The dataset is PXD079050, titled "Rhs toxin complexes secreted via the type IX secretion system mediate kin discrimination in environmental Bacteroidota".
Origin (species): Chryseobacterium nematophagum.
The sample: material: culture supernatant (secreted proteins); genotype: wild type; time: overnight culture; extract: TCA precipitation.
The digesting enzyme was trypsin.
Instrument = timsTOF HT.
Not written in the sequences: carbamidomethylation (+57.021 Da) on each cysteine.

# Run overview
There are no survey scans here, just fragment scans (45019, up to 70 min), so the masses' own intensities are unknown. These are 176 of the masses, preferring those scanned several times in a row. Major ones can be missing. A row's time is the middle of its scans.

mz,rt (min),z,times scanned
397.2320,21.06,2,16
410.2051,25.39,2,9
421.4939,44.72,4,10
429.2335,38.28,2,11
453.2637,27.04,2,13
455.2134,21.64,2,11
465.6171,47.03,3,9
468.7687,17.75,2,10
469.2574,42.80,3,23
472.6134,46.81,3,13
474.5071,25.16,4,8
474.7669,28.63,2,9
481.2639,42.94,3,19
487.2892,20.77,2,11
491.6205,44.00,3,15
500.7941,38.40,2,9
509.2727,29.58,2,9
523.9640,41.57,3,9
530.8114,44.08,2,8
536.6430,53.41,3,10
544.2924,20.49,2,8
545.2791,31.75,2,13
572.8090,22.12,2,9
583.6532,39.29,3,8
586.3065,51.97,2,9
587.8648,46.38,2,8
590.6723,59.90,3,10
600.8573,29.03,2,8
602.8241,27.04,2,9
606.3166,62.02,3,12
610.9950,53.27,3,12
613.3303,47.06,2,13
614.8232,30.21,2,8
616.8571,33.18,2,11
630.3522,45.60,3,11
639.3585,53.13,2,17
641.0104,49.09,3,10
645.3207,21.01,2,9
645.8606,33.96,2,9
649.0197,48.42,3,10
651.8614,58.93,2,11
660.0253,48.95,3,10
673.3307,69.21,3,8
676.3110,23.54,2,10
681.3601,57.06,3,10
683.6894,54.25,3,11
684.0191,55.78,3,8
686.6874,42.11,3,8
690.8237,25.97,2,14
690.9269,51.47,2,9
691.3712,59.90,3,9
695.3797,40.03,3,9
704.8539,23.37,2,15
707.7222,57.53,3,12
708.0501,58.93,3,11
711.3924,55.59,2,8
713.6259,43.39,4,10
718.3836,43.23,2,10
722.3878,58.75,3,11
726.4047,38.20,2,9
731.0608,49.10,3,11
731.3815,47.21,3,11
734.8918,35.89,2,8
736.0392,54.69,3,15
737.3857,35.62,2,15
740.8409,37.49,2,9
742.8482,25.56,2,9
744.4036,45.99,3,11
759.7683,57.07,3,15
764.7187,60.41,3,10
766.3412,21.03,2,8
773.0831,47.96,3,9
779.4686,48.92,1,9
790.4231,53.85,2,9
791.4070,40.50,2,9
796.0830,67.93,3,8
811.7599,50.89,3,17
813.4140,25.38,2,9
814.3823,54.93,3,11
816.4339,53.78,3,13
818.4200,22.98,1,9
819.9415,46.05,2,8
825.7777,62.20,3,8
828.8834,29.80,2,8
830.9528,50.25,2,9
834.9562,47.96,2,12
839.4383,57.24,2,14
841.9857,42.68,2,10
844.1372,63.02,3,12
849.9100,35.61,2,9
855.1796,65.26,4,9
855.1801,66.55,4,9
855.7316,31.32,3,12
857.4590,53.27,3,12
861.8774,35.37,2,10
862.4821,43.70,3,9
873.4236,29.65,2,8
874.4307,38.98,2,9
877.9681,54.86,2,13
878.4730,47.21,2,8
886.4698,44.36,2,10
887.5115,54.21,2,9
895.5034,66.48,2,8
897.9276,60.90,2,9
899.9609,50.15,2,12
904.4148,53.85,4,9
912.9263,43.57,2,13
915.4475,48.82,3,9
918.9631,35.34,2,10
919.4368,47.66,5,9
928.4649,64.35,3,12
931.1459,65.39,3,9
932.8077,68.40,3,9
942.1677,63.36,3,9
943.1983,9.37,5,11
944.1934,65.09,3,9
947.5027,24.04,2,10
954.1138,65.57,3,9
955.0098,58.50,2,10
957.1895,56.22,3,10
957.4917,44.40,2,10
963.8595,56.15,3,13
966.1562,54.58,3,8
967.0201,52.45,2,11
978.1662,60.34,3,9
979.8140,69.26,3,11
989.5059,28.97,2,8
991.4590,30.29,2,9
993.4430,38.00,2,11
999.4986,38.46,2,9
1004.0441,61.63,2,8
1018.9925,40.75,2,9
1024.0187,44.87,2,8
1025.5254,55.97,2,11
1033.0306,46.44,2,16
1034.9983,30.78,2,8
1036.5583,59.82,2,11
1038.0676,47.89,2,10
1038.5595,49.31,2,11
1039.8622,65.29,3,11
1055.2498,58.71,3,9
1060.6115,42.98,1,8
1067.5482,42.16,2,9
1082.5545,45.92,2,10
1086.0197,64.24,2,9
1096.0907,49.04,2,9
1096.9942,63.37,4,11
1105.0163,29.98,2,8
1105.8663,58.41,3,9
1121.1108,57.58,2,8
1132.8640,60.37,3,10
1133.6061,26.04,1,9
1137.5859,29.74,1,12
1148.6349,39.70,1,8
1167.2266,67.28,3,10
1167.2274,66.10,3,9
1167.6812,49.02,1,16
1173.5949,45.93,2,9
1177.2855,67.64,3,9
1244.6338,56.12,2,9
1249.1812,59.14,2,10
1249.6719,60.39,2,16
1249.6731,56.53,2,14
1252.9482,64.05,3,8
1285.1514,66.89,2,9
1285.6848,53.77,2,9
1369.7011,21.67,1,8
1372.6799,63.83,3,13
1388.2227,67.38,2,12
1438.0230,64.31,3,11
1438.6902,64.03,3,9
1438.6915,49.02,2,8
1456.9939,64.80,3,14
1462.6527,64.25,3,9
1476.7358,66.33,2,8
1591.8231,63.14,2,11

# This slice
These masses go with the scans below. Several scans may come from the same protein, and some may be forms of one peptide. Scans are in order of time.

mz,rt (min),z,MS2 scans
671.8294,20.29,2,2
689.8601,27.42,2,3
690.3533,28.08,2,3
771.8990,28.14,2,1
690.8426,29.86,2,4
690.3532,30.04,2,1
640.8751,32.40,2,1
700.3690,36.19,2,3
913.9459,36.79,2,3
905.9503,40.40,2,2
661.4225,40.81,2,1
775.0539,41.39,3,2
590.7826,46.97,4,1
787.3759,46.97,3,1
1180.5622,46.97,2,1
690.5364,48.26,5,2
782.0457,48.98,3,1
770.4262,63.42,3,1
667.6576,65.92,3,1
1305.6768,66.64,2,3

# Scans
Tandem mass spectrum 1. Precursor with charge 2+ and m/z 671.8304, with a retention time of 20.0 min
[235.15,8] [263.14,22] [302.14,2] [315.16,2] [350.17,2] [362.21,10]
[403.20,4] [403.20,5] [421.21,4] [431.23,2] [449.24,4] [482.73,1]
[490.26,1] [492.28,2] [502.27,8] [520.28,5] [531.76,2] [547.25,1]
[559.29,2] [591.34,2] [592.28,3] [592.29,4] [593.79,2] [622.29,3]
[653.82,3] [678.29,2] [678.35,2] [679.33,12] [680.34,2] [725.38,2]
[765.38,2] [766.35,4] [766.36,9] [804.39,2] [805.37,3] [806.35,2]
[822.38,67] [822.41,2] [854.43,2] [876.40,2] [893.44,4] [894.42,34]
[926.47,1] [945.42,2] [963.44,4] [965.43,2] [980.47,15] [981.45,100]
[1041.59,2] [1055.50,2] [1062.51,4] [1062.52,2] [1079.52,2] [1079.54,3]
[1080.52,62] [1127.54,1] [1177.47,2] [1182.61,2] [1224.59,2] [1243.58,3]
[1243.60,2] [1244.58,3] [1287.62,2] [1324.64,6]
Top hit: VYVSAGSSTNQ[Deamidated]TK [55%] or VYVSAGSSTN[Deamidated]QTK [35%]
These differ only in where the modification sits.
Peak assignments, assuming the first: {"y5": 592.29, "y6": 679.33, "y7": 766.36, "y9": 894.42, "y10": 981.45, "y11": 1080.52, "y12": 1243.58, "y12²⁺": 622.29, "b2": 263.14, "b3": 362.21, "b4": 449.24, "b5": 520.28, "y8-H2O": 805.37, "y8-NH3": 806.35, "y9-H2O": 876.40, "y10-H2O": 963.44, "y11-H2O": 1062.51, "y11-H2O²⁺": 531.76, "b4-H2O": 431.23, "b5-H2O": 502.27, "b6-H2O": 559.29, "a2": 235.15, "a5": 492.28, "internal-YVS": 350.17, "internal-YVSA": 421.21, "y12 iso1": 1244.58}

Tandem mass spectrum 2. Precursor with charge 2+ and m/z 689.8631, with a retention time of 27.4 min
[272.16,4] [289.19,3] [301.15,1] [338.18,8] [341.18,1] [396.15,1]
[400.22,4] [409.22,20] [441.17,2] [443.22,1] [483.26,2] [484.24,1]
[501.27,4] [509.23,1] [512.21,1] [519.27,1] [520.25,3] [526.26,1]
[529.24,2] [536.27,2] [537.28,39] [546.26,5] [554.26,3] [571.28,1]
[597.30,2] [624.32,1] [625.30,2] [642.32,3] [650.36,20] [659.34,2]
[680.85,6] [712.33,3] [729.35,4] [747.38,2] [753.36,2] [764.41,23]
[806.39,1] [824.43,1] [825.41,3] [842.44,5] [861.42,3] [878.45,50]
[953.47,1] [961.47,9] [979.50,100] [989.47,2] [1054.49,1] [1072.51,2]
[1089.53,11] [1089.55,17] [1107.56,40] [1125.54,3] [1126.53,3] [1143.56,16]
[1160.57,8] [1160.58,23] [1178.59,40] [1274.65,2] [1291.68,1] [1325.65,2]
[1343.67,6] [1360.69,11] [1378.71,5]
Top hit: SLAQTNNIQAYR [99%]
Peak assignments: {"y2": 338.18, "y3": 409.22, "y4": 537.28, "y5": 650.36, "y6": 764.41, "y7": 878.45, "y8": 979.50, "y9": 1107.56, "y10": 1178.59, "y11": 1291.68, "b3": 272.16, "b4": 400.22, "b5": 501.27, "b7": 729.35, "b8": 842.44, "y4-H2O": 519.27, "y4-NH3": 520.25, "y6-NH3": 747.38, "y7-NH3": 861.42, "y9-H2O": 1089.55, "y10-H2O": 1160.58, "y11-NH3": 1274.65, "b5-H2O": 483.26, "b5-NH3": 484.24, "b6-H2O": 597.30, "b7-NH3": 712.33, "b8-H2O": 824.43, "b8-NH3": 825.41, "b9-NH3": 953.47, "p-H2O²⁺": 680.85, "p": 1378.71, "internal-AQT": 301.15, "internal-TNNI": 443.22}

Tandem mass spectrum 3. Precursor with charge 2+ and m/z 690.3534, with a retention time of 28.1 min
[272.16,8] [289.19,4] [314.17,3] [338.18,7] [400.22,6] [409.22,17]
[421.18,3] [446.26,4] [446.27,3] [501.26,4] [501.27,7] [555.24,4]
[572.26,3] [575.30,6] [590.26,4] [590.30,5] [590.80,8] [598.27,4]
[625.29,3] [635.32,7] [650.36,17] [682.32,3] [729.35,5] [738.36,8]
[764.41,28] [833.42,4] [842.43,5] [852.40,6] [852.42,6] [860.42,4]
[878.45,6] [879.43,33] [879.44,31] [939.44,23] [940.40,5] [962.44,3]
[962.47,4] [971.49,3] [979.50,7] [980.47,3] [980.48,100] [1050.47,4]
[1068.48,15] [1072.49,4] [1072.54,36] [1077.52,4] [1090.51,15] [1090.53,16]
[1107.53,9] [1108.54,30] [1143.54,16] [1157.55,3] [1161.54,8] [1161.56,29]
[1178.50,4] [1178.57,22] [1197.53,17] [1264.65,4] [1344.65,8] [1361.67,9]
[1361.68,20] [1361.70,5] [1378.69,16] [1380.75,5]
Compared with scan 2, the neutral mass is about 0.98 Da heavier. Shared peaks include that scan's b3, b4, b5, y2, y3, y5 and y6. Moved by the same mass: scan 2's y7 to 879.44, y8 to 980.48, y9 to 1108.54.
Top hit: SLAQTN[Deamidated]NIQAYR [90%] or SLAQTNNIQAYR selected as M+1 [5%]
Either deamidation, or the instrument picked a heavier isotope.
Peak assignments, assuming the first: {"y2": 338.18, "y3": 409.22, "y5": 650.36, "y6": 764.41, "y7": 879.44, "y8": 980.48, "y9": 1108.54, "y10²⁺": 590.30, "b3": 272.16, "b4": 400.22, "b5": 501.27, "b9": 971.49, "y8-H2O": 962.47, "y9-H2O": 1090.53, "y10-H2O": 1161.56, "y10²⁺ iso1": 590.80}

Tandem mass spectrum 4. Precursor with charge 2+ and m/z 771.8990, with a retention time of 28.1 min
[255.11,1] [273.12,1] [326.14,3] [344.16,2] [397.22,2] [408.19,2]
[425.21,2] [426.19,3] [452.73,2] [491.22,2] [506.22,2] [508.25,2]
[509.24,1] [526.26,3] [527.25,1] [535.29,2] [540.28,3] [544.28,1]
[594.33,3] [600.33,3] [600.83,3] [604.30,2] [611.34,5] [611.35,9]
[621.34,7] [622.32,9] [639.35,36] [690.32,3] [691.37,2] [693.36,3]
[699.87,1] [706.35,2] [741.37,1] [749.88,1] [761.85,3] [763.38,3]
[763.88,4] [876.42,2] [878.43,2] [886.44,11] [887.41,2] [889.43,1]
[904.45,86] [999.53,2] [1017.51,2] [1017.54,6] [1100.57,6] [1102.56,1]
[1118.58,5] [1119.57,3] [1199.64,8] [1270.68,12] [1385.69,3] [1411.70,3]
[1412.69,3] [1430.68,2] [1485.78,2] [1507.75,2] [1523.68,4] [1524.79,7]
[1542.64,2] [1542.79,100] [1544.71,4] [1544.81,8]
Top hit: SNQLANYLLDTYK [70%] or something else [30%]
Peak assignments: {"y4": 526.26, "y5": 639.35, "y9": 1100.57, "b8": 904.45, "b9": 1017.54, "y4-H2O": 508.25, "y4-NH3": 509.24, "y5-H2O": 621.34, "y5-NH3": 622.32, "b4-H2O": 425.21, "b4-NH3": 426.19, "b8-H2O": 886.44, "b8-NH3": 887.41, "b9-H2O": 999.53, "p-NH3²⁺": 763.38, "p": 1542.79, "p-NH3²⁺ iso1": 763.88}

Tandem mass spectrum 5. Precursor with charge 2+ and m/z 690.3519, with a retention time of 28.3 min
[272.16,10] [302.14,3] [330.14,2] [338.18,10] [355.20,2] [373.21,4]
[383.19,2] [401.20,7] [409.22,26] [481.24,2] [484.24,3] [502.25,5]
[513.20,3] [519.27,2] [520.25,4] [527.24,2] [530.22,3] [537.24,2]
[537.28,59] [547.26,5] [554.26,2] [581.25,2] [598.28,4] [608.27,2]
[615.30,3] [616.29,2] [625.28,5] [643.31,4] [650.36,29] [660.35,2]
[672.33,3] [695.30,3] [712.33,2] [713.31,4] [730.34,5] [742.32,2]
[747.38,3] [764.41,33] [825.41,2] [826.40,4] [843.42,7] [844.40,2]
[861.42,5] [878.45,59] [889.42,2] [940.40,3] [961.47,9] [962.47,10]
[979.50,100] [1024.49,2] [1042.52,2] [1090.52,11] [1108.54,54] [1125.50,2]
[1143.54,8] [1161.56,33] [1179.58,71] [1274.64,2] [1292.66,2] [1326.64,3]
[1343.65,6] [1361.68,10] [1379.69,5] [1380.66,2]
The same precursor as scan 3 and at about the same time. A modification may sit on another residue here, which would move the fragments between the two sites. Recurring here: scan 3's b3, y2, y3, y5, y6 and y9.
Top hit: SLAQ[Deamidated]TNNIQAYR [99%]
Peak assignments: {"y2": 338.18, "y3": 409.22, "y4": 537.28, "y5": 650.36, "y6": 764.41, "y7": 878.45, "y8": 979.50, "y9": 1108.54, "y10": 1179.58, "y11": 1292.66, "b3": 272.16, "b4": 401.20, "b5": 502.25, "b6": 616.29, "b7": 730.34, "b8": 843.42, "b10": 1042.52, "y4-H2O": 519.27, "y4-NH3": 520.25, "y6-NH3": 747.38, "y7-NH3": 861.42, "y8-NH3": 962.47, "y9-H2O": 1090.52, "y10-H2O": 1161.56, "b4-H2O": 383.19, "b5-H2O": 484.24, "b6-H2O": 598.28, "b7-H2O": 712.33, "b7-NH3": 713.31, "b8-H2O": 825.41, "b8-NH3": 826.40, "a4": 373.21, "p": 1379.69, "internal-AQ[Deamidated]T": 302.14, "internal-TNN": 330.14}

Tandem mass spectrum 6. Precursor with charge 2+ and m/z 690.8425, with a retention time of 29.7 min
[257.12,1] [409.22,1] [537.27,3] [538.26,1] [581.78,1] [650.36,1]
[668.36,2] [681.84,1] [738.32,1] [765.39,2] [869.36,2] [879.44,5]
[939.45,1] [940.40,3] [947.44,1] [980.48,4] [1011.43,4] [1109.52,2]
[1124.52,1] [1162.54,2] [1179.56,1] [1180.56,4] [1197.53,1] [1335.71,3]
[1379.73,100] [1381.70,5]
Compared with scan 3, the neutral mass is about 0.98 Da heavier. Shared peaks include scan 3's y3, y5, y7 and y8. Moved by the same mass: scan 3's y6 to 765.39, y9 to 1109.52.
Top hit: SLAQ[Deamidated]TNN[Deamidated]IQAYR [90%] or SLAQ[Deamidated]TNNIQ[Deamidated]AYR [5%]
These differ only in where the modification sits.
Peak assignments, assuming the first: {"y3": 409.22, "y4": 537.27, "y5": 650.36, "y6": 765.39, "y7": 879.44, "y8": 980.48, "y9": 1109.52, "y10": 1180.56, "y10-H2O": 1162.54, "y10-H2O²⁺": 581.78, "p-H2O²⁺": 681.84}

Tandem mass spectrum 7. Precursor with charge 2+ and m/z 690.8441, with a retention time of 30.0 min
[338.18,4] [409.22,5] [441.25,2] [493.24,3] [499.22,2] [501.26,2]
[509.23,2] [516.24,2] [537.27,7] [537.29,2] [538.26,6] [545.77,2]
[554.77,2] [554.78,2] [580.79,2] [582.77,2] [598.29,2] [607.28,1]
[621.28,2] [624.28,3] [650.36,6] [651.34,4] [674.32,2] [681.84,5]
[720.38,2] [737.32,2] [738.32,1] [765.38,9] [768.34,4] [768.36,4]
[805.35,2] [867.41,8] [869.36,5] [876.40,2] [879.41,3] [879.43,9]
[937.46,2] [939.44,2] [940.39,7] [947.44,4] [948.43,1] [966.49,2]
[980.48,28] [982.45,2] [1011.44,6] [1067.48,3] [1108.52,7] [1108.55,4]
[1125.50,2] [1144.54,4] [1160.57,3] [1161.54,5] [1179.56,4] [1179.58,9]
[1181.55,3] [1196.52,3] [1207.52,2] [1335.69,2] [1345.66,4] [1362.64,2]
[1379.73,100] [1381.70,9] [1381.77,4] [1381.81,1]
Top hit: SLAQTNN[Deamidated]IQAYR selected as M+1 [85%] or something else [15%]
Peak assignments: {"y2": 338.18, "y3": 409.22, "y4": 537.27, "y5": 650.36, "y6": 765.38, "y7": 879.43, "y8": 980.48, "y9": 1108.55, "y9²⁺": 554.77, "y10": 1179.58, "b5": 501.26, "y9-H2O²⁺": 545.77, "b6-NH3": 598.29, "p-NH3²⁺": 681.84}

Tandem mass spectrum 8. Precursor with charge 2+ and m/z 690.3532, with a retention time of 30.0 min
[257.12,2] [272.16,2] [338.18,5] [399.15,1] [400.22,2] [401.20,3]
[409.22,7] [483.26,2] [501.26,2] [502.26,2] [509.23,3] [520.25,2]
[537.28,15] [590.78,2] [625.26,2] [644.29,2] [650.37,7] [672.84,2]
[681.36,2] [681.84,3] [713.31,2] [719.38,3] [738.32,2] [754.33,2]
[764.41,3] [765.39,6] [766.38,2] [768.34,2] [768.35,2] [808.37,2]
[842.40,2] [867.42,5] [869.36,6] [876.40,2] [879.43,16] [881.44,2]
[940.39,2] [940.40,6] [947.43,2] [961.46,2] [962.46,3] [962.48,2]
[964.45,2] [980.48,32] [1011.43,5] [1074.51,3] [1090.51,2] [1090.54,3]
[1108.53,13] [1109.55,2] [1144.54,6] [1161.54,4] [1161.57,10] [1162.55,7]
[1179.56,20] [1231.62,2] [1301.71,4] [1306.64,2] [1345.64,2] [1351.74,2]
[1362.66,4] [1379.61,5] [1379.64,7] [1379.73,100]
The same precursor as scan 3, but 2 min later. A modification may sit on another residue here, which would move the fragments between the two sites. The peaks in common include that scan's b4, b5, y2, y3, y5, y7, y8 and y9.
Top hit: SLAQTNN[Deamidated]IQAYR [75%] or SLAQTN[Deamidated]NIQAYR [25%]
These differ only in where the modification sits.
Peak assignments, assuming the first: {"y2": 338.18, "y3": 409.22, "y4": 537.28, "y5": 650.37, "y6": 765.39, "y7": 879.43, "y8": 980.48, "y9": 1108.53, "y10": 1179.56, "b3": 272.16, "b4": 400.22, "b5": 501.26, "y4-NH3": 520.25, "y8-H2O": 962.48, "y9-H2O": 1090.54, "y10-H2O": 1161.57, "y10-NH3": 1162.55, "b5-H2O": 483.26, "b7-NH3": 713.31, "p-H2O²⁺": 681.36, "p-NH3²⁺": 681.84}

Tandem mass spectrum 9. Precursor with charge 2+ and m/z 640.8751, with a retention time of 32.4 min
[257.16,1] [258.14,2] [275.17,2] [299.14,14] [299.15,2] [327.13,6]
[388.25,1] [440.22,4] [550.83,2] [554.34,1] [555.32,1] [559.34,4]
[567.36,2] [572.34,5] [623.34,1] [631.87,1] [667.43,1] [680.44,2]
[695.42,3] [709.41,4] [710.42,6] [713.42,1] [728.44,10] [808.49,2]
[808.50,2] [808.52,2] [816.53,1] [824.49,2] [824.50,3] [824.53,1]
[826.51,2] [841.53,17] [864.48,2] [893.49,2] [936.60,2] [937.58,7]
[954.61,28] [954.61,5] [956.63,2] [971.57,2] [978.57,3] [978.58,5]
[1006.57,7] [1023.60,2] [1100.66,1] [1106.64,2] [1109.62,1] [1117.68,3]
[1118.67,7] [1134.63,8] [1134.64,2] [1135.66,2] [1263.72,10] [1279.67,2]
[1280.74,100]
Top hit: YYLIRPSLQK [99%]
Peak assignments: {"y2": 275.17, "y3": 388.25, "y5": 572.34, "y6": 728.44, "y7": 841.53, "y8": 954.61, "y9": 1117.68, "y9²⁺": 559.34, "b2": 327.13, "b3": 440.22, "b5": 709.41, "b7": 893.49, "b8": 1006.57, "b9": 1134.63, "y2-H2O": 257.16, "y2-NH3": 258.14, "y5-NH3": 555.32, "y6-H2O": 710.42, "y7-NH3": 824.49, "y8-H2O": 936.60, "y8-NH3": 937.58, "y9-NH3": 1100.66, "y9-NH3²⁺": 550.83, "a2": 299.14, "a8": 978.58, "a9": 1106.64, "p-H2O²⁺": 631.87, "p": 1280.74}

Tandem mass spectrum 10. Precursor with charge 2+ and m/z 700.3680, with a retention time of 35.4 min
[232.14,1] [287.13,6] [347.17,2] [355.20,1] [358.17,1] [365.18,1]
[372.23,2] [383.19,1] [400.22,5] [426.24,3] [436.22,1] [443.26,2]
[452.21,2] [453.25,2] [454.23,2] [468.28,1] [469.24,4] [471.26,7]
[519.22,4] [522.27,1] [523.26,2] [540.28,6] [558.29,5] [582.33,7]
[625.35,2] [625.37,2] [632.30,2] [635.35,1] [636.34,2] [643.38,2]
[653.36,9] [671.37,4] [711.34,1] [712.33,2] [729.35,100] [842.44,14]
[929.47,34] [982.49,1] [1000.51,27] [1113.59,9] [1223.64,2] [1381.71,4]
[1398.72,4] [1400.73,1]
Top hit: TGQLASIPIGDNGR selected as M+1 [90%]
Peak assignments: {"y2": 232.14, "b3": 287.13, "b4": 400.22, "b5": 471.26, "b6": 558.29, "b7": 671.37, "y7-NH3": 711.34, "y10-NH3": 982.49, "y12-NH3": 1223.64, "b4-NH3": 383.19, "b5-H2O": 453.25, "b5-NH3": 454.23, "b6-H2O": 540.28, "b7-H2O": 653.36, "a4": 372.23, "a5": 443.26, "a7": 643.38}

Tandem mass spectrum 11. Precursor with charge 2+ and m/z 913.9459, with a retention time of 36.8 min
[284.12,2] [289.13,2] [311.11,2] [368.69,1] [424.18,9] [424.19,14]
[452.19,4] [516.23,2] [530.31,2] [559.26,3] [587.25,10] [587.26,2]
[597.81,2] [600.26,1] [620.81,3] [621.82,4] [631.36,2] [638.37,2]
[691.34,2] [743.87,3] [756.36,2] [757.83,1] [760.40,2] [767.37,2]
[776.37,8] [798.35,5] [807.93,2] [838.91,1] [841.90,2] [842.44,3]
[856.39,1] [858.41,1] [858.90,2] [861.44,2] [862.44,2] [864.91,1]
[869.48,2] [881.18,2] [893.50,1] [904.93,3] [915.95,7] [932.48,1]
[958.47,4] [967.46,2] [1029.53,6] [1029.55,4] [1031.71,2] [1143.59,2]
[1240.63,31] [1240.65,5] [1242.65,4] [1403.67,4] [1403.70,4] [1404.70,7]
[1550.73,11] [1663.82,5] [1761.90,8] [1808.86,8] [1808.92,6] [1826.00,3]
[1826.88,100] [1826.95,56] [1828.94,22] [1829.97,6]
Top hit: YIM[Oxidation]YPNPATETVHFK [99%]
Peak assignments: {"y4": 530.31, "y5": 631.36, "y6": 760.40, "y7": 861.44, "y8": 932.48, "y9": 1029.53, "y10": 1143.59, "y11": 1240.63, "y11²⁺": 620.81, "y12": 1403.70, "y13": 1550.73, "y14": 1663.82, "b3": 424.19, "b4": 587.25, "b6": 798.35, "b13²⁺": 767.37, "a4": 559.26, "p-H2O²⁺": 904.93, "p": 1826.88, "y12 iso1": 1404.70}

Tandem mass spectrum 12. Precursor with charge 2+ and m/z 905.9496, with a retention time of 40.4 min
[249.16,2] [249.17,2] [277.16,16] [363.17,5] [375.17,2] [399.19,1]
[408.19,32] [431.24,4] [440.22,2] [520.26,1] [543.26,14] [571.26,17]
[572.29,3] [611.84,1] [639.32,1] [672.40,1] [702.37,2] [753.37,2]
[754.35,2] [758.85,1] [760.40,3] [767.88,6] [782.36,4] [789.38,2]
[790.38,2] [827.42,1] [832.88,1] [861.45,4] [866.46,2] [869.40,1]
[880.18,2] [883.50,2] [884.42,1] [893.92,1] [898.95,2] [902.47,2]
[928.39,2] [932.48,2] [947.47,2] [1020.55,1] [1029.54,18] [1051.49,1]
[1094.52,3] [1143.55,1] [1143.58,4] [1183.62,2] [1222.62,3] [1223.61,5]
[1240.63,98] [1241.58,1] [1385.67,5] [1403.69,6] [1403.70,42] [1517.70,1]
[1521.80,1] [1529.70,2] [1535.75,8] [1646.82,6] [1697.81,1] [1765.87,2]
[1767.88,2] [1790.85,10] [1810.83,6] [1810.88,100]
Compared with scan 11, the neutral mass is about 15.99 Da lighter. Recurring here: scan 11's y6, y7, y8, y9, y10, y11 and y12. Moved by the same mass: scan 11's b3 to 408.19, b4 to 571.26, b6 to 782.36.
Top hit: YIMYPNPATETVHFK [99%]
Peak assignments: {"y3": 431.24, "y6": 760.40, "y7": 861.45, "y8": 932.48, "y9": 1029.54, "y10": 1143.58, "y10²⁺": 572.29, "y11": 1240.63, "y12": 1403.70, "y13²⁺": 767.88, "b2": 277.16, "b3": 408.19, "b4": 571.26, "b6": 782.36, "b9": 1051.49, "b13": 1517.70, "b14²⁺": 832.88, "y11-H2O": 1222.62, "y11-NH3": 1223.61, "y12-H2O": 1385.67, "a2": 249.16, "a4": 543.26, "a6": 754.35, "p": 1810.88, "internal-PATE": 399.19}

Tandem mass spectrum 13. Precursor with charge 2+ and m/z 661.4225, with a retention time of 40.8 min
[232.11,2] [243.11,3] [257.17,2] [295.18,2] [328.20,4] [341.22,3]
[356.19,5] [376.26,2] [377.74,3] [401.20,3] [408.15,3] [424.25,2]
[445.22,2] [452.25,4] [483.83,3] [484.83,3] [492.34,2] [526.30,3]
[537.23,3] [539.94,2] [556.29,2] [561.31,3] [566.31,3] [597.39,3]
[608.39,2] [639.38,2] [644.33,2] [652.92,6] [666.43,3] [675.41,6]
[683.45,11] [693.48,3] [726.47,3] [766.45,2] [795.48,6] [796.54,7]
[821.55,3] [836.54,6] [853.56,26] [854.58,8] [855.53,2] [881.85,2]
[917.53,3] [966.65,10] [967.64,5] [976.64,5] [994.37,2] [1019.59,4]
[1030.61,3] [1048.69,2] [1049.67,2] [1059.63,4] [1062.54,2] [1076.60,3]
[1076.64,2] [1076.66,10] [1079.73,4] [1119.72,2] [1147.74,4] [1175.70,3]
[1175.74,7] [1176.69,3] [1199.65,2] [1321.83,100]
Top hit: GANLLGIRPIAVK [99%]
Peak assignments: {"y6": 683.45, "y7": 796.54, "y8": 853.56, "y9": 966.65, "y9²⁺": 483.83, "y10": 1079.73, "y11²⁺": 597.39, "b3": 243.11, "b4": 356.19, "b6": 526.30, "b7": 639.38, "b8": 795.48, "b11": 1076.66, "b12": 1175.74, "y6-NH3": 666.43, "y8-NH3": 836.54, "b5-NH3": 452.25, "b11-NH3": 1059.63, "a4": 328.20, "a12": 1147.74, "p-NH3²⁺": 652.92, "p": 1321.83, "internal-NLL": 341.22}

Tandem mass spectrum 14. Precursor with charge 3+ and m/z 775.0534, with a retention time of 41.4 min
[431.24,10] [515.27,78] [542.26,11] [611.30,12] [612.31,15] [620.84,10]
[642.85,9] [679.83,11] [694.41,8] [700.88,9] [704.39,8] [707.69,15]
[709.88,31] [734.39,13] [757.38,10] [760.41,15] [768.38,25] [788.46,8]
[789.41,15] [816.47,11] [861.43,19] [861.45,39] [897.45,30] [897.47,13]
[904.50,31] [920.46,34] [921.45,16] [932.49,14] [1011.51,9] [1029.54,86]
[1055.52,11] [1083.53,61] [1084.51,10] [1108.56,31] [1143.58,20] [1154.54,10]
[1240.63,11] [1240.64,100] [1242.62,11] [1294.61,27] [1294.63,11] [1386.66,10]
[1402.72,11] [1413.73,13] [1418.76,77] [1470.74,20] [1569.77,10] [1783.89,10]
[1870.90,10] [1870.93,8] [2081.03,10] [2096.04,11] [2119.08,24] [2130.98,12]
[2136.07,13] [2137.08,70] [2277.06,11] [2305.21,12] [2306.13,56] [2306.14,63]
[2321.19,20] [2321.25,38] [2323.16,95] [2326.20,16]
Compared with scan 12, the neutral mass is about 512.25 Da heavier. Recurring here: that scan's y3, y6, y7, y8, y9, y10 and y11. Moved by the same mass: scan 12's b2 to 789.41 (b7 here), b3 to 920.46 (b8 here), b4 to 1083.53 (b9 here), b6 to 1294.61 (b11 here).
Top hit: ADPTKYIMYPNPATETVHFK [99%]
Peak assignments: {"y3": 431.24, "y6": 760.41, "y7": 861.45, "y8": 932.49, "y9": 1029.54, "y9²⁺": 515.27, "y10": 1143.58, "y11": 1240.64, "y18": 2137.08, "b7": 789.41, "b8": 920.46, "b9": 1083.53, "b9²⁺": 542.26, "b11": 1294.61, "y11-NH3²⁺": 612.31, "y12-NH3": 1386.66, "y18-H2O": 2119.08, "a9": 1055.52, "p": 2323.16, "internal-PTKYIM": 734.39}
Apparently also in the isolation window: HTHKVDGNPEEILAQNSYNELSQLQTK/4 at m/z 774.14, with y6 704.39, b13 1470.74, b17 1870.90, b20 2277.06

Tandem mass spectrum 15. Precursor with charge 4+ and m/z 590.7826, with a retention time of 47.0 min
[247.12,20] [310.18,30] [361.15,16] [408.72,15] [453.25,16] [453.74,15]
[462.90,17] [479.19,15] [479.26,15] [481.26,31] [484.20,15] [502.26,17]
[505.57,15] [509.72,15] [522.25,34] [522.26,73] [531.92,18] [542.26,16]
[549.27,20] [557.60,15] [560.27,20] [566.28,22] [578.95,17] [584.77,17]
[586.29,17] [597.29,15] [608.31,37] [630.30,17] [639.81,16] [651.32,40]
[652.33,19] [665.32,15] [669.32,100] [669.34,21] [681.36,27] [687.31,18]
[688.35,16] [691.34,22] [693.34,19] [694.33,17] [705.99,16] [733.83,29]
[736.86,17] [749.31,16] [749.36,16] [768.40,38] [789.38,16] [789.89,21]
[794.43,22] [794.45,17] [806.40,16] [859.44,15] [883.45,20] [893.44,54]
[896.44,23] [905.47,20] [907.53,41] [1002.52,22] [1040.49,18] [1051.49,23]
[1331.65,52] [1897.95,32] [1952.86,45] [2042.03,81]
Top hit: NM[Oxidation]GFEGVHLDIEPHVFPDYK [99%]
Peak assignments: {"y2": 310.18, "y4": 522.26, "y5": 669.32, "y6": 768.40, "y7": 905.47, "y8": 1002.52, "y9²⁺": 566.28, "y15²⁺": 883.45, "y17": 2042.03, "y19³⁺": 749.36, "y5-H2O": 651.32, "b7-CH4SO": 687.31, "p-H2O⁴⁺": 586.29, "internal-HLDI": 479.26, "internal-PHVFPD": 693.34}

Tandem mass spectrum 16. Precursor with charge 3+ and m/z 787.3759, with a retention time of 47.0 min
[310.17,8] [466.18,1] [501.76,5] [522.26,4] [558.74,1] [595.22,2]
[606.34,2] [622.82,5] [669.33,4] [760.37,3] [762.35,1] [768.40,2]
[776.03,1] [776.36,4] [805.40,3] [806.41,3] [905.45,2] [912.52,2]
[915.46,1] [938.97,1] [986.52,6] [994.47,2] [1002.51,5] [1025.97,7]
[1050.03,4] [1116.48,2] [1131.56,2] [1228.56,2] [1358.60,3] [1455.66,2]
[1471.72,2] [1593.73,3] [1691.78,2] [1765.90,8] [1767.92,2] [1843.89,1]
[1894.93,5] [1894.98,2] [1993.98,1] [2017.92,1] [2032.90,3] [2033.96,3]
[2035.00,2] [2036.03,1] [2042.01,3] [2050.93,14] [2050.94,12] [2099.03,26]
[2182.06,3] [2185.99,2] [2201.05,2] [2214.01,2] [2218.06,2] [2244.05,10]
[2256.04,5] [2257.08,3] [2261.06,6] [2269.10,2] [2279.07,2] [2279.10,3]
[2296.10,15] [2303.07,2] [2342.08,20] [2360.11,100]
Same neutral mass as scan 15, at another charge and at about the same time. Recurring here: scan 15's y2, y4, y5, y6, y7, y8 and y17.
Top hit: NM[Oxidation]GFEGVHLDIEPHVFPDYK [99%]
Peak assignments: {"y2": 310.17, "y4": 522.26, "y5": 669.33, "y6": 768.40, "y7": 905.45, "y8": 1002.51, "y8²⁺": 501.76, "y9": 1131.56, "y10²⁺": 622.82, "y13²⁺": 805.40, "y15": 1765.90, "y16": 1894.93, "y17": 2042.01, "y18": 2099.03, "y18²⁺": 1050.03, "b4": 466.18, "b5": 595.22, "b10": 1116.48, "b10²⁺": 558.74, "b12": 1358.60, "b13": 1455.66, "b15": 1691.78, "b18": 2050.93, "b18²⁺": 1025.97, "b19": 2214.01, "y16-H2O²⁺": 938.97, "y19-CH4SO": 2182.06, "b18-H2O": 2032.90, "p": 2360.11}

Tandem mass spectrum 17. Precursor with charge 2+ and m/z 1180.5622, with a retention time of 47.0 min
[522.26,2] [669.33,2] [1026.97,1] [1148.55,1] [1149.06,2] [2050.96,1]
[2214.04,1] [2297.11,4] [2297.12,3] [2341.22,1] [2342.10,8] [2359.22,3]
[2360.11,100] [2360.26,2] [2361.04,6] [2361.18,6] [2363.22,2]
Same neutral mass as scan 16, at another charge and at about the same time. Shared peaks include that scan's b18, y4 and y5.
Top hit: NM[Oxidation]GFEGVHLDIEPHVFPDYK [60%] or something else [40%]
Peak assignments: {"y4": 522.26, "y5": 669.33, "b18": 2050.96, "p-CH4SO²⁺": 1148.55, "p": 2360.11}

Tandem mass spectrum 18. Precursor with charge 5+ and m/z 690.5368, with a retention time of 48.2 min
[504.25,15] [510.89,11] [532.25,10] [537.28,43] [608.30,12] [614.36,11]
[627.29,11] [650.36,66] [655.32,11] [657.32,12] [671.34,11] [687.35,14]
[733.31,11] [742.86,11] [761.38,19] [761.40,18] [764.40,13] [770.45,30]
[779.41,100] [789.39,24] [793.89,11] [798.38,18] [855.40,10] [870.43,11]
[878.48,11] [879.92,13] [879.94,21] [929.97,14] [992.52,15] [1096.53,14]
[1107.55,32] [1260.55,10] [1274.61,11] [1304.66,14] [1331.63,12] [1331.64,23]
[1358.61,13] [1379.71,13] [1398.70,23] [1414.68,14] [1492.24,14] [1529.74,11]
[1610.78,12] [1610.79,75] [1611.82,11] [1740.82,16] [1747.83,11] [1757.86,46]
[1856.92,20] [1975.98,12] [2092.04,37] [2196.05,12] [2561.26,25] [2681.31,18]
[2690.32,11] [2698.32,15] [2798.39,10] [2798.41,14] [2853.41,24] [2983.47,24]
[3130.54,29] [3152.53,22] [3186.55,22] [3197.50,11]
Relative to scan 16, this peptide measures about 1088.54 Da heavier. Shared peaks include scan 16's b12. Moved by the same mass: that scan's y2 to 1398.70 (y11 here), y4 to 1610.78 (y13 here), y5 to 1757.86 (y14 here), y6 to 1856.92 (y15 here), y16 to 2983.47 (y25 here).
Top hit: NM[Oxidation]GFEGVHLDIEPHVFPDYKDNVELYAQR [99%]
Peak assignments: {"y4": 537.28, "y5": 650.36, "y6": 779.41, "y7": 878.48, "y8": 992.52, "y9": 1107.55, "y11": 1398.70, "y13": 1610.78, "y14": 1757.86, "y15": 1856.92, "y21": 2561.26, "y22": 2698.32, "y25": 2983.47, "y25²⁺": 1492.24, "y26": 3130.54, "b12": 1358.61, "y14-NH3": 1740.82, "y14-H2O²⁺": 870.43, "y16-H2O": 1975.98, "y22-NH3": 2681.31, "b7-H2O": 733.31, "internal-PDYK": 504.25}

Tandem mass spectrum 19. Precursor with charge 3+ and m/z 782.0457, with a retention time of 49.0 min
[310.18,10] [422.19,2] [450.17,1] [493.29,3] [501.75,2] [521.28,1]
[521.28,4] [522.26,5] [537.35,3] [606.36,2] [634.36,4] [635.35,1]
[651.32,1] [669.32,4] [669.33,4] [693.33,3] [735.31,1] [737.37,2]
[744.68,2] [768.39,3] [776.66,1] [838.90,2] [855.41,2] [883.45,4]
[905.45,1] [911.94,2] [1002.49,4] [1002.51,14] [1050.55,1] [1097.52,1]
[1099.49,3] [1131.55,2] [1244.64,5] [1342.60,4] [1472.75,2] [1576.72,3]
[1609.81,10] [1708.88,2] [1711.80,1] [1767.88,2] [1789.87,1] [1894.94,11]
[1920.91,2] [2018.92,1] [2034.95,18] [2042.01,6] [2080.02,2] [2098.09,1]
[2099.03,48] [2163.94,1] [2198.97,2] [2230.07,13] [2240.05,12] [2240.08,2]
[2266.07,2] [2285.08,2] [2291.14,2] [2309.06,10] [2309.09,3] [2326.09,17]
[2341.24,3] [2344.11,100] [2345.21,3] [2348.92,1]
Against scan 15, the neutral mass is about 15.99 Da lighter. Shared peaks include that scan's y2, y4, y5, y6, y7, y8, y15²⁺ and y17.
Top hit: NMGFEGVHLDIEPHVFPDYK [99%]
Peak assignments: {"y2": 310.18, "y4": 522.26, "y5": 669.33, "y6": 768.39, "y7": 905.45, "y8": 1002.51, "y8²⁺": 501.75, "y9": 1131.55, "y10": 1244.64, "y12": 1472.75, "y13": 1609.81, "y14": 1708.88, "y15²⁺": 883.45, "y16": 1894.94, "y17": 2042.01, "y18": 2099.03, "y19": 2230.07, "b7": 735.31, "b12": 1342.60, "b14": 1576.72, "b16²⁺": 911.94, "b18": 2034.95, "y5-H2O": 651.32, "p": 2344.11, "internal-PHVFPD": 693.33}

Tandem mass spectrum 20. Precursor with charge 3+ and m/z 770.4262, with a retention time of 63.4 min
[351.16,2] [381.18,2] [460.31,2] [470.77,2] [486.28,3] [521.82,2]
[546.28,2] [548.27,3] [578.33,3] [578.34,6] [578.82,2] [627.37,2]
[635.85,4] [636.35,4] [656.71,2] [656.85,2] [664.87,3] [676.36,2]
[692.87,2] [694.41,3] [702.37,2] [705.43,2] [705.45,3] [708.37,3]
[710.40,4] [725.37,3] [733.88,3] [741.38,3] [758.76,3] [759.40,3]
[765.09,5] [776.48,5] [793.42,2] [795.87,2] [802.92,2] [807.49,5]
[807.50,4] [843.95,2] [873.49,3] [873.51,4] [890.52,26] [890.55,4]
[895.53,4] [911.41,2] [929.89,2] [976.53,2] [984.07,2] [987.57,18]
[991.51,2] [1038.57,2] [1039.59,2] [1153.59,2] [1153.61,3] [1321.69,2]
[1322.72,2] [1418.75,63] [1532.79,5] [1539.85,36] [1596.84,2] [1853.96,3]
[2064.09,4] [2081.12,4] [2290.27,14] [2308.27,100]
Top hit: no reliable match
Part of the spectrum fits: VKVQHIANPPADGSSIAYTLVK/3 at m/z 770.08, with y4 460.31, y6 694.41, b7 776.48, y7 807.49, b8 890.52, b9 987.57, y11 1153.61, y13 1321.69, y14 1418.75, y15 1532.79

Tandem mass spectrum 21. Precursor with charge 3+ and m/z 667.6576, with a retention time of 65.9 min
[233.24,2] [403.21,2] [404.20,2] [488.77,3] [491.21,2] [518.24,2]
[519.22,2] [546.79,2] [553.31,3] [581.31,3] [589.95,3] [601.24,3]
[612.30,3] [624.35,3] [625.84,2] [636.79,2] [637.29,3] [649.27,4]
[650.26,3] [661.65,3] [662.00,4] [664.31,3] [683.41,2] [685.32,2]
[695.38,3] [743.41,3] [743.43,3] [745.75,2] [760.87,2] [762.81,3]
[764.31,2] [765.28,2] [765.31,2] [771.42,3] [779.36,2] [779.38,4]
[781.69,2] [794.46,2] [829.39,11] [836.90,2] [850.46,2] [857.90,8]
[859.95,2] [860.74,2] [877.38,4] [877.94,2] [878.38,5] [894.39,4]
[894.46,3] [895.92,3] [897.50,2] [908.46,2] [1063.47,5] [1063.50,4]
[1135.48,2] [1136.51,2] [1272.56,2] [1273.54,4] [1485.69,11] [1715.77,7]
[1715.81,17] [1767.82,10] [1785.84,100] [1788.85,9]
Top hit: none found
Part of the spectrum fits: TIAGTATLHAWIDMDGNGR/3 at m/z 667.32, with y6 649.27, y8 877.38, y9 1063.47, y13 1485.69, y17 1785.84

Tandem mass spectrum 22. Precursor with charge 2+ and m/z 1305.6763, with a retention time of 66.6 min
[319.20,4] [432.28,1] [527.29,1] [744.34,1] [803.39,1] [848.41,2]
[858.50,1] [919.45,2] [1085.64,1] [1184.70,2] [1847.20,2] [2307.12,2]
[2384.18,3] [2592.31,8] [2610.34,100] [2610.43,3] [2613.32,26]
Top hit: LIGENSYAATDSGFVNLQNALIATK [90%]
Peak assignments: {"y3": 319.20, "y4": 432.28, "y8": 858.50, "y10": 1085.64, "y11": 1184.70, "y23": 2384.18, "b5": 527.29, "b8": 848.41, "b9": 919.45, "p": 2610.34}

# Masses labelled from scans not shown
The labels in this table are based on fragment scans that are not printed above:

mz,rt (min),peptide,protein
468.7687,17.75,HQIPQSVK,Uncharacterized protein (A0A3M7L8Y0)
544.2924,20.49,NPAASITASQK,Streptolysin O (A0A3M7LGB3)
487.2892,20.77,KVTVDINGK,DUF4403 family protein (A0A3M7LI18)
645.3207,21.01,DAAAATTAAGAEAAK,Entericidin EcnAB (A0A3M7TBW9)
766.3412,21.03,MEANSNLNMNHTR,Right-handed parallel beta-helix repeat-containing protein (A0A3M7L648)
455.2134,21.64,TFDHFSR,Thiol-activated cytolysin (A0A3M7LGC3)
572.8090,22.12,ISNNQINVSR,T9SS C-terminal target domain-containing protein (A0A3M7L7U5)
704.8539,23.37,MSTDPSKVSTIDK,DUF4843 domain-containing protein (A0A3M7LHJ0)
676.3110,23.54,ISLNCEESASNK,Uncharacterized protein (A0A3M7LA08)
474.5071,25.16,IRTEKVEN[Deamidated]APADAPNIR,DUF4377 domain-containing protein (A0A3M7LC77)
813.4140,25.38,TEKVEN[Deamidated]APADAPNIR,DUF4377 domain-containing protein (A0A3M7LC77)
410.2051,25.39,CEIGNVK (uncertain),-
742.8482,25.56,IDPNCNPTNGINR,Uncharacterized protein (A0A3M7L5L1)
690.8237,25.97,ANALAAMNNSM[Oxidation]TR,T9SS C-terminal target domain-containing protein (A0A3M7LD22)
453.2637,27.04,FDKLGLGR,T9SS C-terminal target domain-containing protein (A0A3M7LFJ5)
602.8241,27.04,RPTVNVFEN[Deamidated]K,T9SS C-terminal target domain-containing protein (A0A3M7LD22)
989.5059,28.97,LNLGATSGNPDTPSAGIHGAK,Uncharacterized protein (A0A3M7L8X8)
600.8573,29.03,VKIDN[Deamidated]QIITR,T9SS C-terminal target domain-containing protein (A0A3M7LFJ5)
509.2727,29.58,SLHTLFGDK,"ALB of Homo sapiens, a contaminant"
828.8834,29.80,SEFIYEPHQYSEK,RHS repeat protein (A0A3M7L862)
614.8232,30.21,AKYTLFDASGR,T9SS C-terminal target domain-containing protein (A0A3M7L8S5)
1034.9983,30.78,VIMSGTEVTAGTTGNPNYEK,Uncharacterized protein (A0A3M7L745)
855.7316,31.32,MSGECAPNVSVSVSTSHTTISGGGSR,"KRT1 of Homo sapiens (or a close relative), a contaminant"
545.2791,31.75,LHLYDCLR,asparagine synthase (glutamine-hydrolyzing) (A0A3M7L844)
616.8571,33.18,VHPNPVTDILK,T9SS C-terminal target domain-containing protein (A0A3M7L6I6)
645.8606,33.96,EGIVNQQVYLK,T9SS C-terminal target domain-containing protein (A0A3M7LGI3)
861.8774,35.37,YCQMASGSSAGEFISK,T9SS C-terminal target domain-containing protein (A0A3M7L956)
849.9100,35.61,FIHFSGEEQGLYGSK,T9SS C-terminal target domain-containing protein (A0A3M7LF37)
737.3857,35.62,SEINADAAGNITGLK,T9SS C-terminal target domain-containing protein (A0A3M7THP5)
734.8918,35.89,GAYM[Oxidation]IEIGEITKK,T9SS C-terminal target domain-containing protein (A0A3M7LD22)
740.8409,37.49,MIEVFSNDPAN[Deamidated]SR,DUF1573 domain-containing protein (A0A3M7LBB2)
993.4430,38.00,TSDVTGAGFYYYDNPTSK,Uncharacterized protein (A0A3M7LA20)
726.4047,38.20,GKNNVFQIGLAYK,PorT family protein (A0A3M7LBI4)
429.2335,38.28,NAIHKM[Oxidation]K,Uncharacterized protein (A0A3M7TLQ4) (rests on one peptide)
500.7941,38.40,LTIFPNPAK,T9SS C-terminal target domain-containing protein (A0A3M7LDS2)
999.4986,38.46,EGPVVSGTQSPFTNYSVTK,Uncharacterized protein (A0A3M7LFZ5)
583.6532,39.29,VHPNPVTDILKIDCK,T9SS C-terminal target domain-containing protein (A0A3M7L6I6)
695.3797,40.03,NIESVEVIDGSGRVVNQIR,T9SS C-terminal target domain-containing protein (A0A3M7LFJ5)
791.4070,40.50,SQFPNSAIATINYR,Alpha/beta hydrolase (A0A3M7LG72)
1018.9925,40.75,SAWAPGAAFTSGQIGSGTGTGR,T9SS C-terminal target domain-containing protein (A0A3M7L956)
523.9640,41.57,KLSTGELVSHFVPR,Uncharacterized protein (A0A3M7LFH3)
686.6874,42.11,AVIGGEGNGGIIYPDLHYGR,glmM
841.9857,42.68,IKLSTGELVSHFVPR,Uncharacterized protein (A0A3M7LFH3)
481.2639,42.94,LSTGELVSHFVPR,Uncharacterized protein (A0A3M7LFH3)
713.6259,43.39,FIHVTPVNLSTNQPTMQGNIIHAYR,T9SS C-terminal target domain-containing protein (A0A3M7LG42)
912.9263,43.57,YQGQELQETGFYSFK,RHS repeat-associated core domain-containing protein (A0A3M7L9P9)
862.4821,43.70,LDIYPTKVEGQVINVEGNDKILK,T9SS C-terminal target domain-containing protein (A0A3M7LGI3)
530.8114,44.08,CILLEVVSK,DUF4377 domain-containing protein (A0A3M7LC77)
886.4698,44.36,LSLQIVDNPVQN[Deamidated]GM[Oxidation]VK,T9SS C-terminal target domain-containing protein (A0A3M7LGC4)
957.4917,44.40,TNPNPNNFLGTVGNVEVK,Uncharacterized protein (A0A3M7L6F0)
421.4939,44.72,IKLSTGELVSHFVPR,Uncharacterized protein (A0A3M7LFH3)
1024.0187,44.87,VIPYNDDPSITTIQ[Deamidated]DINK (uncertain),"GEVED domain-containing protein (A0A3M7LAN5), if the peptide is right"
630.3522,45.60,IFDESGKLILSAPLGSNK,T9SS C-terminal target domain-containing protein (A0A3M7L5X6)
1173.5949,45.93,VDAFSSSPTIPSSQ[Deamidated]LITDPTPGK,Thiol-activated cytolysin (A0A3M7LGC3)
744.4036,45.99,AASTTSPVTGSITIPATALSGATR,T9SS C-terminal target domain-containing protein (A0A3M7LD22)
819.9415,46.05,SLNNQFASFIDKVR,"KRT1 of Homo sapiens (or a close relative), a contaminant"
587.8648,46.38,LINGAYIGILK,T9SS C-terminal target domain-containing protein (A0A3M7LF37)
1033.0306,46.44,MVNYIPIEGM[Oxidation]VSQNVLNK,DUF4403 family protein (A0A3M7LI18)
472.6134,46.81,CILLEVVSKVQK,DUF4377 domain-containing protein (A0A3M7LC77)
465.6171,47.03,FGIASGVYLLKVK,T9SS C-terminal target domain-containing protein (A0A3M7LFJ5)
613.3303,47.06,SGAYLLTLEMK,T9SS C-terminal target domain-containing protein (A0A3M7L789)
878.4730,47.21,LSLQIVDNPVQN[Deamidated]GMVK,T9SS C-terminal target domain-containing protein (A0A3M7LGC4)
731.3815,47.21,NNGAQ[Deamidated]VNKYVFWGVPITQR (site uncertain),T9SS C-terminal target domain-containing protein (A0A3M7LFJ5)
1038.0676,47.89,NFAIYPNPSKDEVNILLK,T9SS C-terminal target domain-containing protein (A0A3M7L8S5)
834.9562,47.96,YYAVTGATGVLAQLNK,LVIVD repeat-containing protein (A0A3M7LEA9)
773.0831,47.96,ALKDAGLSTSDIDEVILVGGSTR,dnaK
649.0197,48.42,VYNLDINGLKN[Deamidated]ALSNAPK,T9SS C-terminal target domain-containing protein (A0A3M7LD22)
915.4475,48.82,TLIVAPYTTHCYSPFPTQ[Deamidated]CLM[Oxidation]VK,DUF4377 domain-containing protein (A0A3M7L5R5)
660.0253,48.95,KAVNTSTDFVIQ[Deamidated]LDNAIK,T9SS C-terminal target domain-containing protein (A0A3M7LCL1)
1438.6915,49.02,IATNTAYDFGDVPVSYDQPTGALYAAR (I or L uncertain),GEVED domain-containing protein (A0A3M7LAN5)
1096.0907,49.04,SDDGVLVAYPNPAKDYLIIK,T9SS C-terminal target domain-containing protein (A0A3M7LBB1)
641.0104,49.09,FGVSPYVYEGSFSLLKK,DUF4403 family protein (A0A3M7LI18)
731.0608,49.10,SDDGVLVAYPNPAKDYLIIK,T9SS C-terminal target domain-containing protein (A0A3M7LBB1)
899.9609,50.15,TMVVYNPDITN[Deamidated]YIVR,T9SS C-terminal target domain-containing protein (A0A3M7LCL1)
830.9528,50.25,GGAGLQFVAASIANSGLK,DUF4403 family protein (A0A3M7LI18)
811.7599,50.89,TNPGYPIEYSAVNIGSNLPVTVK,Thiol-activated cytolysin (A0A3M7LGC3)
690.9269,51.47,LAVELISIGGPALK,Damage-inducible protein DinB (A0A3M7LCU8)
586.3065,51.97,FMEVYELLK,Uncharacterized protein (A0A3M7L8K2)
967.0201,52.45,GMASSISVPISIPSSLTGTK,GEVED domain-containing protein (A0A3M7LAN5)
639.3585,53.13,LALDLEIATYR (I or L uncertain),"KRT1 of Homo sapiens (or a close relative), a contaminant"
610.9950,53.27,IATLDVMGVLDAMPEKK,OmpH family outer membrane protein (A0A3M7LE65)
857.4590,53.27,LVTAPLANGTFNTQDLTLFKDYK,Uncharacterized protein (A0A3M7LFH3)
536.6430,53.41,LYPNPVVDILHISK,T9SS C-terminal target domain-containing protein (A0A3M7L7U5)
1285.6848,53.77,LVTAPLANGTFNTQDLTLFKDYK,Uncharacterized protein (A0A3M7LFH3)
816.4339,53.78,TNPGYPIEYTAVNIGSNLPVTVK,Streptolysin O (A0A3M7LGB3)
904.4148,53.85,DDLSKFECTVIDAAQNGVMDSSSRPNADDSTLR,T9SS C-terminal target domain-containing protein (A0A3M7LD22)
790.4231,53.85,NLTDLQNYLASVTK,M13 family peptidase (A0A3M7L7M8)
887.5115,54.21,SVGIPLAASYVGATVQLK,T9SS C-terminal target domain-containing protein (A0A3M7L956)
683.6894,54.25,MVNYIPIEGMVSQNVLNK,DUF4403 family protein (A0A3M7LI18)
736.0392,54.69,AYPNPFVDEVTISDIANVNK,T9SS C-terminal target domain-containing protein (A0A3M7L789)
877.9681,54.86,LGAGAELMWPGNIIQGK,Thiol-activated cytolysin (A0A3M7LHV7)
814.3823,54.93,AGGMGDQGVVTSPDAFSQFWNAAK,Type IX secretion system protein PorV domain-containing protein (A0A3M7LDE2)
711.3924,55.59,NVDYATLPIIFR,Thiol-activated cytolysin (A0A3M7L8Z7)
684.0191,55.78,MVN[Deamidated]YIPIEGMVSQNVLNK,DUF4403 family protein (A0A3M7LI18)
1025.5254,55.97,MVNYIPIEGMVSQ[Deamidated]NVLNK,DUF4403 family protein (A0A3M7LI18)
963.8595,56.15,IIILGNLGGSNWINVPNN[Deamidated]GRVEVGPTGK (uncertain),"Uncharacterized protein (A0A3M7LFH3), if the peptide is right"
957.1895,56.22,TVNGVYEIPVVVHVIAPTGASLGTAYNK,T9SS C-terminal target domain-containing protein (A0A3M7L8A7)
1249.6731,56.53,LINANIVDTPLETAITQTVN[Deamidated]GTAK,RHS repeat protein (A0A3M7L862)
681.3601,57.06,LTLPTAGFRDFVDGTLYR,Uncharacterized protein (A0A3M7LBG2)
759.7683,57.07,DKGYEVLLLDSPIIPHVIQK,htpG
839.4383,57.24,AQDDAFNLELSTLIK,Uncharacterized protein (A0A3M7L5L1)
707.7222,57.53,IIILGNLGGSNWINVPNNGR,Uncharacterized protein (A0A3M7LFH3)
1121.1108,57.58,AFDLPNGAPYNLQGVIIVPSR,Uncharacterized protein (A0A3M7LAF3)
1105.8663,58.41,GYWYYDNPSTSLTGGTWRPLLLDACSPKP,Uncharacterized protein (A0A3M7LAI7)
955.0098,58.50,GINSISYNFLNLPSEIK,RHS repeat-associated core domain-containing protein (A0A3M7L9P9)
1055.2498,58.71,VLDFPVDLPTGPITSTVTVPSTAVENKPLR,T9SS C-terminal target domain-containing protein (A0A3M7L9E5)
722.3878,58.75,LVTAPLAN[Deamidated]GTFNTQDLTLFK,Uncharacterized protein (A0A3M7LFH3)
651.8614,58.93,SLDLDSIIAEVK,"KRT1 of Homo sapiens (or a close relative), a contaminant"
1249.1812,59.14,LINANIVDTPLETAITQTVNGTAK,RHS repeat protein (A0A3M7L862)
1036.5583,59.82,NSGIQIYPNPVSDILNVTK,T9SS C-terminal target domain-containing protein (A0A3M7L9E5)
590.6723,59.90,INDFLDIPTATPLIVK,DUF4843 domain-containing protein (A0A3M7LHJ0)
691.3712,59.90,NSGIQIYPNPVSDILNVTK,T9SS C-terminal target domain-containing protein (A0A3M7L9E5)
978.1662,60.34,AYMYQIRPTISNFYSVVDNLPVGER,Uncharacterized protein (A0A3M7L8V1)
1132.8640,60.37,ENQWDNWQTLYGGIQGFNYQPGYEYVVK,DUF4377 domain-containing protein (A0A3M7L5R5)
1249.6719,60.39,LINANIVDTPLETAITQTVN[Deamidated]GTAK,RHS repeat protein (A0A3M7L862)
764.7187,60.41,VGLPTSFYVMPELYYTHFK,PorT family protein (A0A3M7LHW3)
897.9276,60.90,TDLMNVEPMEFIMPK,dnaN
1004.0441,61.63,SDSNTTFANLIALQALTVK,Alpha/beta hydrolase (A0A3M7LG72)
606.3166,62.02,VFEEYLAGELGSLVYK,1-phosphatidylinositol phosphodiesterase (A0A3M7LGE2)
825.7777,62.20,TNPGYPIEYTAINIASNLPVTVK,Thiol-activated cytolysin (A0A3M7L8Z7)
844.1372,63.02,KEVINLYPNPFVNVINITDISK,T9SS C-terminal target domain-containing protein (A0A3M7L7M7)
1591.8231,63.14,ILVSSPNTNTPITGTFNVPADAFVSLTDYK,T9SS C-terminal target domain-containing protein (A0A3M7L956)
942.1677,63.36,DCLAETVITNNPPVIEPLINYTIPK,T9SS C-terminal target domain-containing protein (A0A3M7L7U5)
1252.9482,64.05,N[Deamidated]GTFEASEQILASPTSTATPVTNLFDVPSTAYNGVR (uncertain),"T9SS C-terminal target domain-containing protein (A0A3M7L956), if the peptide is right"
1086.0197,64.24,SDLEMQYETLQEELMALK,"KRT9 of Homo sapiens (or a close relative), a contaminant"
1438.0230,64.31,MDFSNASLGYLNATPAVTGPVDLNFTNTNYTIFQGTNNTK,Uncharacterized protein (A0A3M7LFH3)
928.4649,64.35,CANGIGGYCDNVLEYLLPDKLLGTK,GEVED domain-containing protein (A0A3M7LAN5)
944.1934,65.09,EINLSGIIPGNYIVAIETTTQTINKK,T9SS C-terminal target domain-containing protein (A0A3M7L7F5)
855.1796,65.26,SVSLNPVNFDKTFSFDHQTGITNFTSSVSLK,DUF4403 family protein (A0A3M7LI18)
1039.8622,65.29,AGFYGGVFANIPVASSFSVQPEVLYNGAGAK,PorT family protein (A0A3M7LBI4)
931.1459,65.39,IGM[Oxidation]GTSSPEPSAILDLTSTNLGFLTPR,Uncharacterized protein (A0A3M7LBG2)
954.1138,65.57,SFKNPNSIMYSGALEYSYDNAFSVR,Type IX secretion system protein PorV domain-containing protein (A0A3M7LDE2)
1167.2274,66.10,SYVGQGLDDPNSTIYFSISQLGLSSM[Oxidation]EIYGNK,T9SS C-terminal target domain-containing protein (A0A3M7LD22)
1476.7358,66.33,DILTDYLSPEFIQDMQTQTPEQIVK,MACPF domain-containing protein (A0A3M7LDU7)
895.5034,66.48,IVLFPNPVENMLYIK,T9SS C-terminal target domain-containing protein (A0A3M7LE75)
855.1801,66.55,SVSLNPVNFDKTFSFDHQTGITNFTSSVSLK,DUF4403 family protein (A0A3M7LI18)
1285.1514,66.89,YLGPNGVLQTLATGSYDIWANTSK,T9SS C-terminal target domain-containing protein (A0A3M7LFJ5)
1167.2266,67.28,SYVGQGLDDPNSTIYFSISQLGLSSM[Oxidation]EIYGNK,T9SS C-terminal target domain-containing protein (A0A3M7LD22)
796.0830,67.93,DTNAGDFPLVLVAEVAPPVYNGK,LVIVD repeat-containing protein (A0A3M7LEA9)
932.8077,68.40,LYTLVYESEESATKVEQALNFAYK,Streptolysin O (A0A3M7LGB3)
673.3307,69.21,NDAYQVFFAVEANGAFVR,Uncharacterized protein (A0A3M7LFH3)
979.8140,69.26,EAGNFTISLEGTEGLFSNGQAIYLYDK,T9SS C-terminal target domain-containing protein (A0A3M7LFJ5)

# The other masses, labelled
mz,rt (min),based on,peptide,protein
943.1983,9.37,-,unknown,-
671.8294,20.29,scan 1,VYVSAGSSTNQ[Deamidated]TK (site uncertain),Uncharacterized protein (A0A3M7LFK6)
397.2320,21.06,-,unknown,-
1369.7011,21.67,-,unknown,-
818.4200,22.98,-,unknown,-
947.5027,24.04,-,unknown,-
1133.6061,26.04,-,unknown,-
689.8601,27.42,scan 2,SLAQTNNIQAYR,Uncharacterized protein (A0A3M7LFK6)
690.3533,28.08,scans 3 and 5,SLAQ[Deamidated]TNNIQAYR,Uncharacterized protein (A0A3M7LFK6)
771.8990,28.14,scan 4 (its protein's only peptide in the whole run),SNQLANYLLDTYK (uncertain),"Amino acid adenylation domain-containing protein (A0A3M7TFR2), if the peptide is right (rests on one peptide)"
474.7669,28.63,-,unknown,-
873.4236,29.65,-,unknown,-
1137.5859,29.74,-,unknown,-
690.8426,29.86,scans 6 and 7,SLAQ[Deamidated]TNN[Deamidated]IQAYR (site uncertain),Uncharacterized protein (A0A3M7LFK6)
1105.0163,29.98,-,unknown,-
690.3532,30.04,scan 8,SLAQTNN[Deamidated]IQAYR (site uncertain),Uncharacterized protein (A0A3M7LFK6)
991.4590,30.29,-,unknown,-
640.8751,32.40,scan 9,YYLIRPSLQK,Immunity MXAN-0049 protein domain-containing protein (A0A3M7LGF3)
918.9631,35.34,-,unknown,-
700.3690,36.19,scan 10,TGQLASIPIGDNGR selected as M+1,Thiol-activated cytolysin (A0A3M7LGC3)
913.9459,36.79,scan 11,YIM[Oxidation]YPNPATETVHFK,T9SS C-terminal target domain-containing protein (A0A3M7L7G4)
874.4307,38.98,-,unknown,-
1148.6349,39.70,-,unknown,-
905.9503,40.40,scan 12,YIMYPNPATETVHFK,T9SS C-terminal target domain-containing protein (A0A3M7L7G4)
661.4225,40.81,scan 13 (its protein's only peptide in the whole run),GANLLGIRPIAVK,Aspartate aminotransferase family protein (A0A3M7TCF2) (rests on one peptide)
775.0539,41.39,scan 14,ADPTKYIMYPNPATETVHFK,T9SS C-terminal target domain-containing protein (A0A3M7L7G4)
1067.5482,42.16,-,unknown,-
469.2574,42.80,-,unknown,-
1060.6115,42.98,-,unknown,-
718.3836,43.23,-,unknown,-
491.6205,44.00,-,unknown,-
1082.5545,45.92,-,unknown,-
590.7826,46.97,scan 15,NM[Oxidation]GFEGVHLDIEPHVFPDYK,Uncharacterized protein (A0A3M7LFK6)
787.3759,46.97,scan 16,NM[Oxidation]GFEGVHLDIEPHVFPDYK,Uncharacterized protein (A0A3M7LFK6)
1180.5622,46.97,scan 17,NM[Oxidation]GFEGVHLDIEPHVFPDYK (uncertain),"Uncharacterized protein (A0A3M7LFK6), if the peptide is right"
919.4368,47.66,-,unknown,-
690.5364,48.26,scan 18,NM[Oxidation]GFEGVHLDIEPHVFPDYKDNVELYAQR,Uncharacterized protein (A0A3M7LFK6)
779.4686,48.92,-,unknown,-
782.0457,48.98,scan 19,NMGFEGVHLDIEPHVFPDYK,Uncharacterized protein (A0A3M7LFK6)
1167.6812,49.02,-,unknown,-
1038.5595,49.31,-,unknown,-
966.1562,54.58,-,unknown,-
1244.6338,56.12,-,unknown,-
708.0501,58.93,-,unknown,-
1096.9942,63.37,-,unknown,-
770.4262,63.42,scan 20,unknown,-
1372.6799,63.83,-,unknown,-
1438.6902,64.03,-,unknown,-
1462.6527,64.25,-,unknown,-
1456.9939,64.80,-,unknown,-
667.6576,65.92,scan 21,unknown,-
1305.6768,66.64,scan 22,LIGENSYAATDSGFVNLQNALIATK,Uncharacterized protein (A0A3M7LFK6)
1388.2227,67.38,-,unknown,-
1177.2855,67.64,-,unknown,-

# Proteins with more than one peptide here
- Scans 1, 2, 3, 5, 6, 7, 8, 15, 16, 18, 19 and 22: 5 peptides of Uncharacterized protein (D1632_05015, A0A3M7LFK6). These scans cover residues 460-472 and 478-543 of its 657 residues. Scan 17 may belong here too.
- Scans 11, 12 and 14: 2 peptides of T9SS C-terminal target domain-containing protein (D1632_17135, A0A3M7L7G4). These scans cover residues 178-197 of its 254 residues.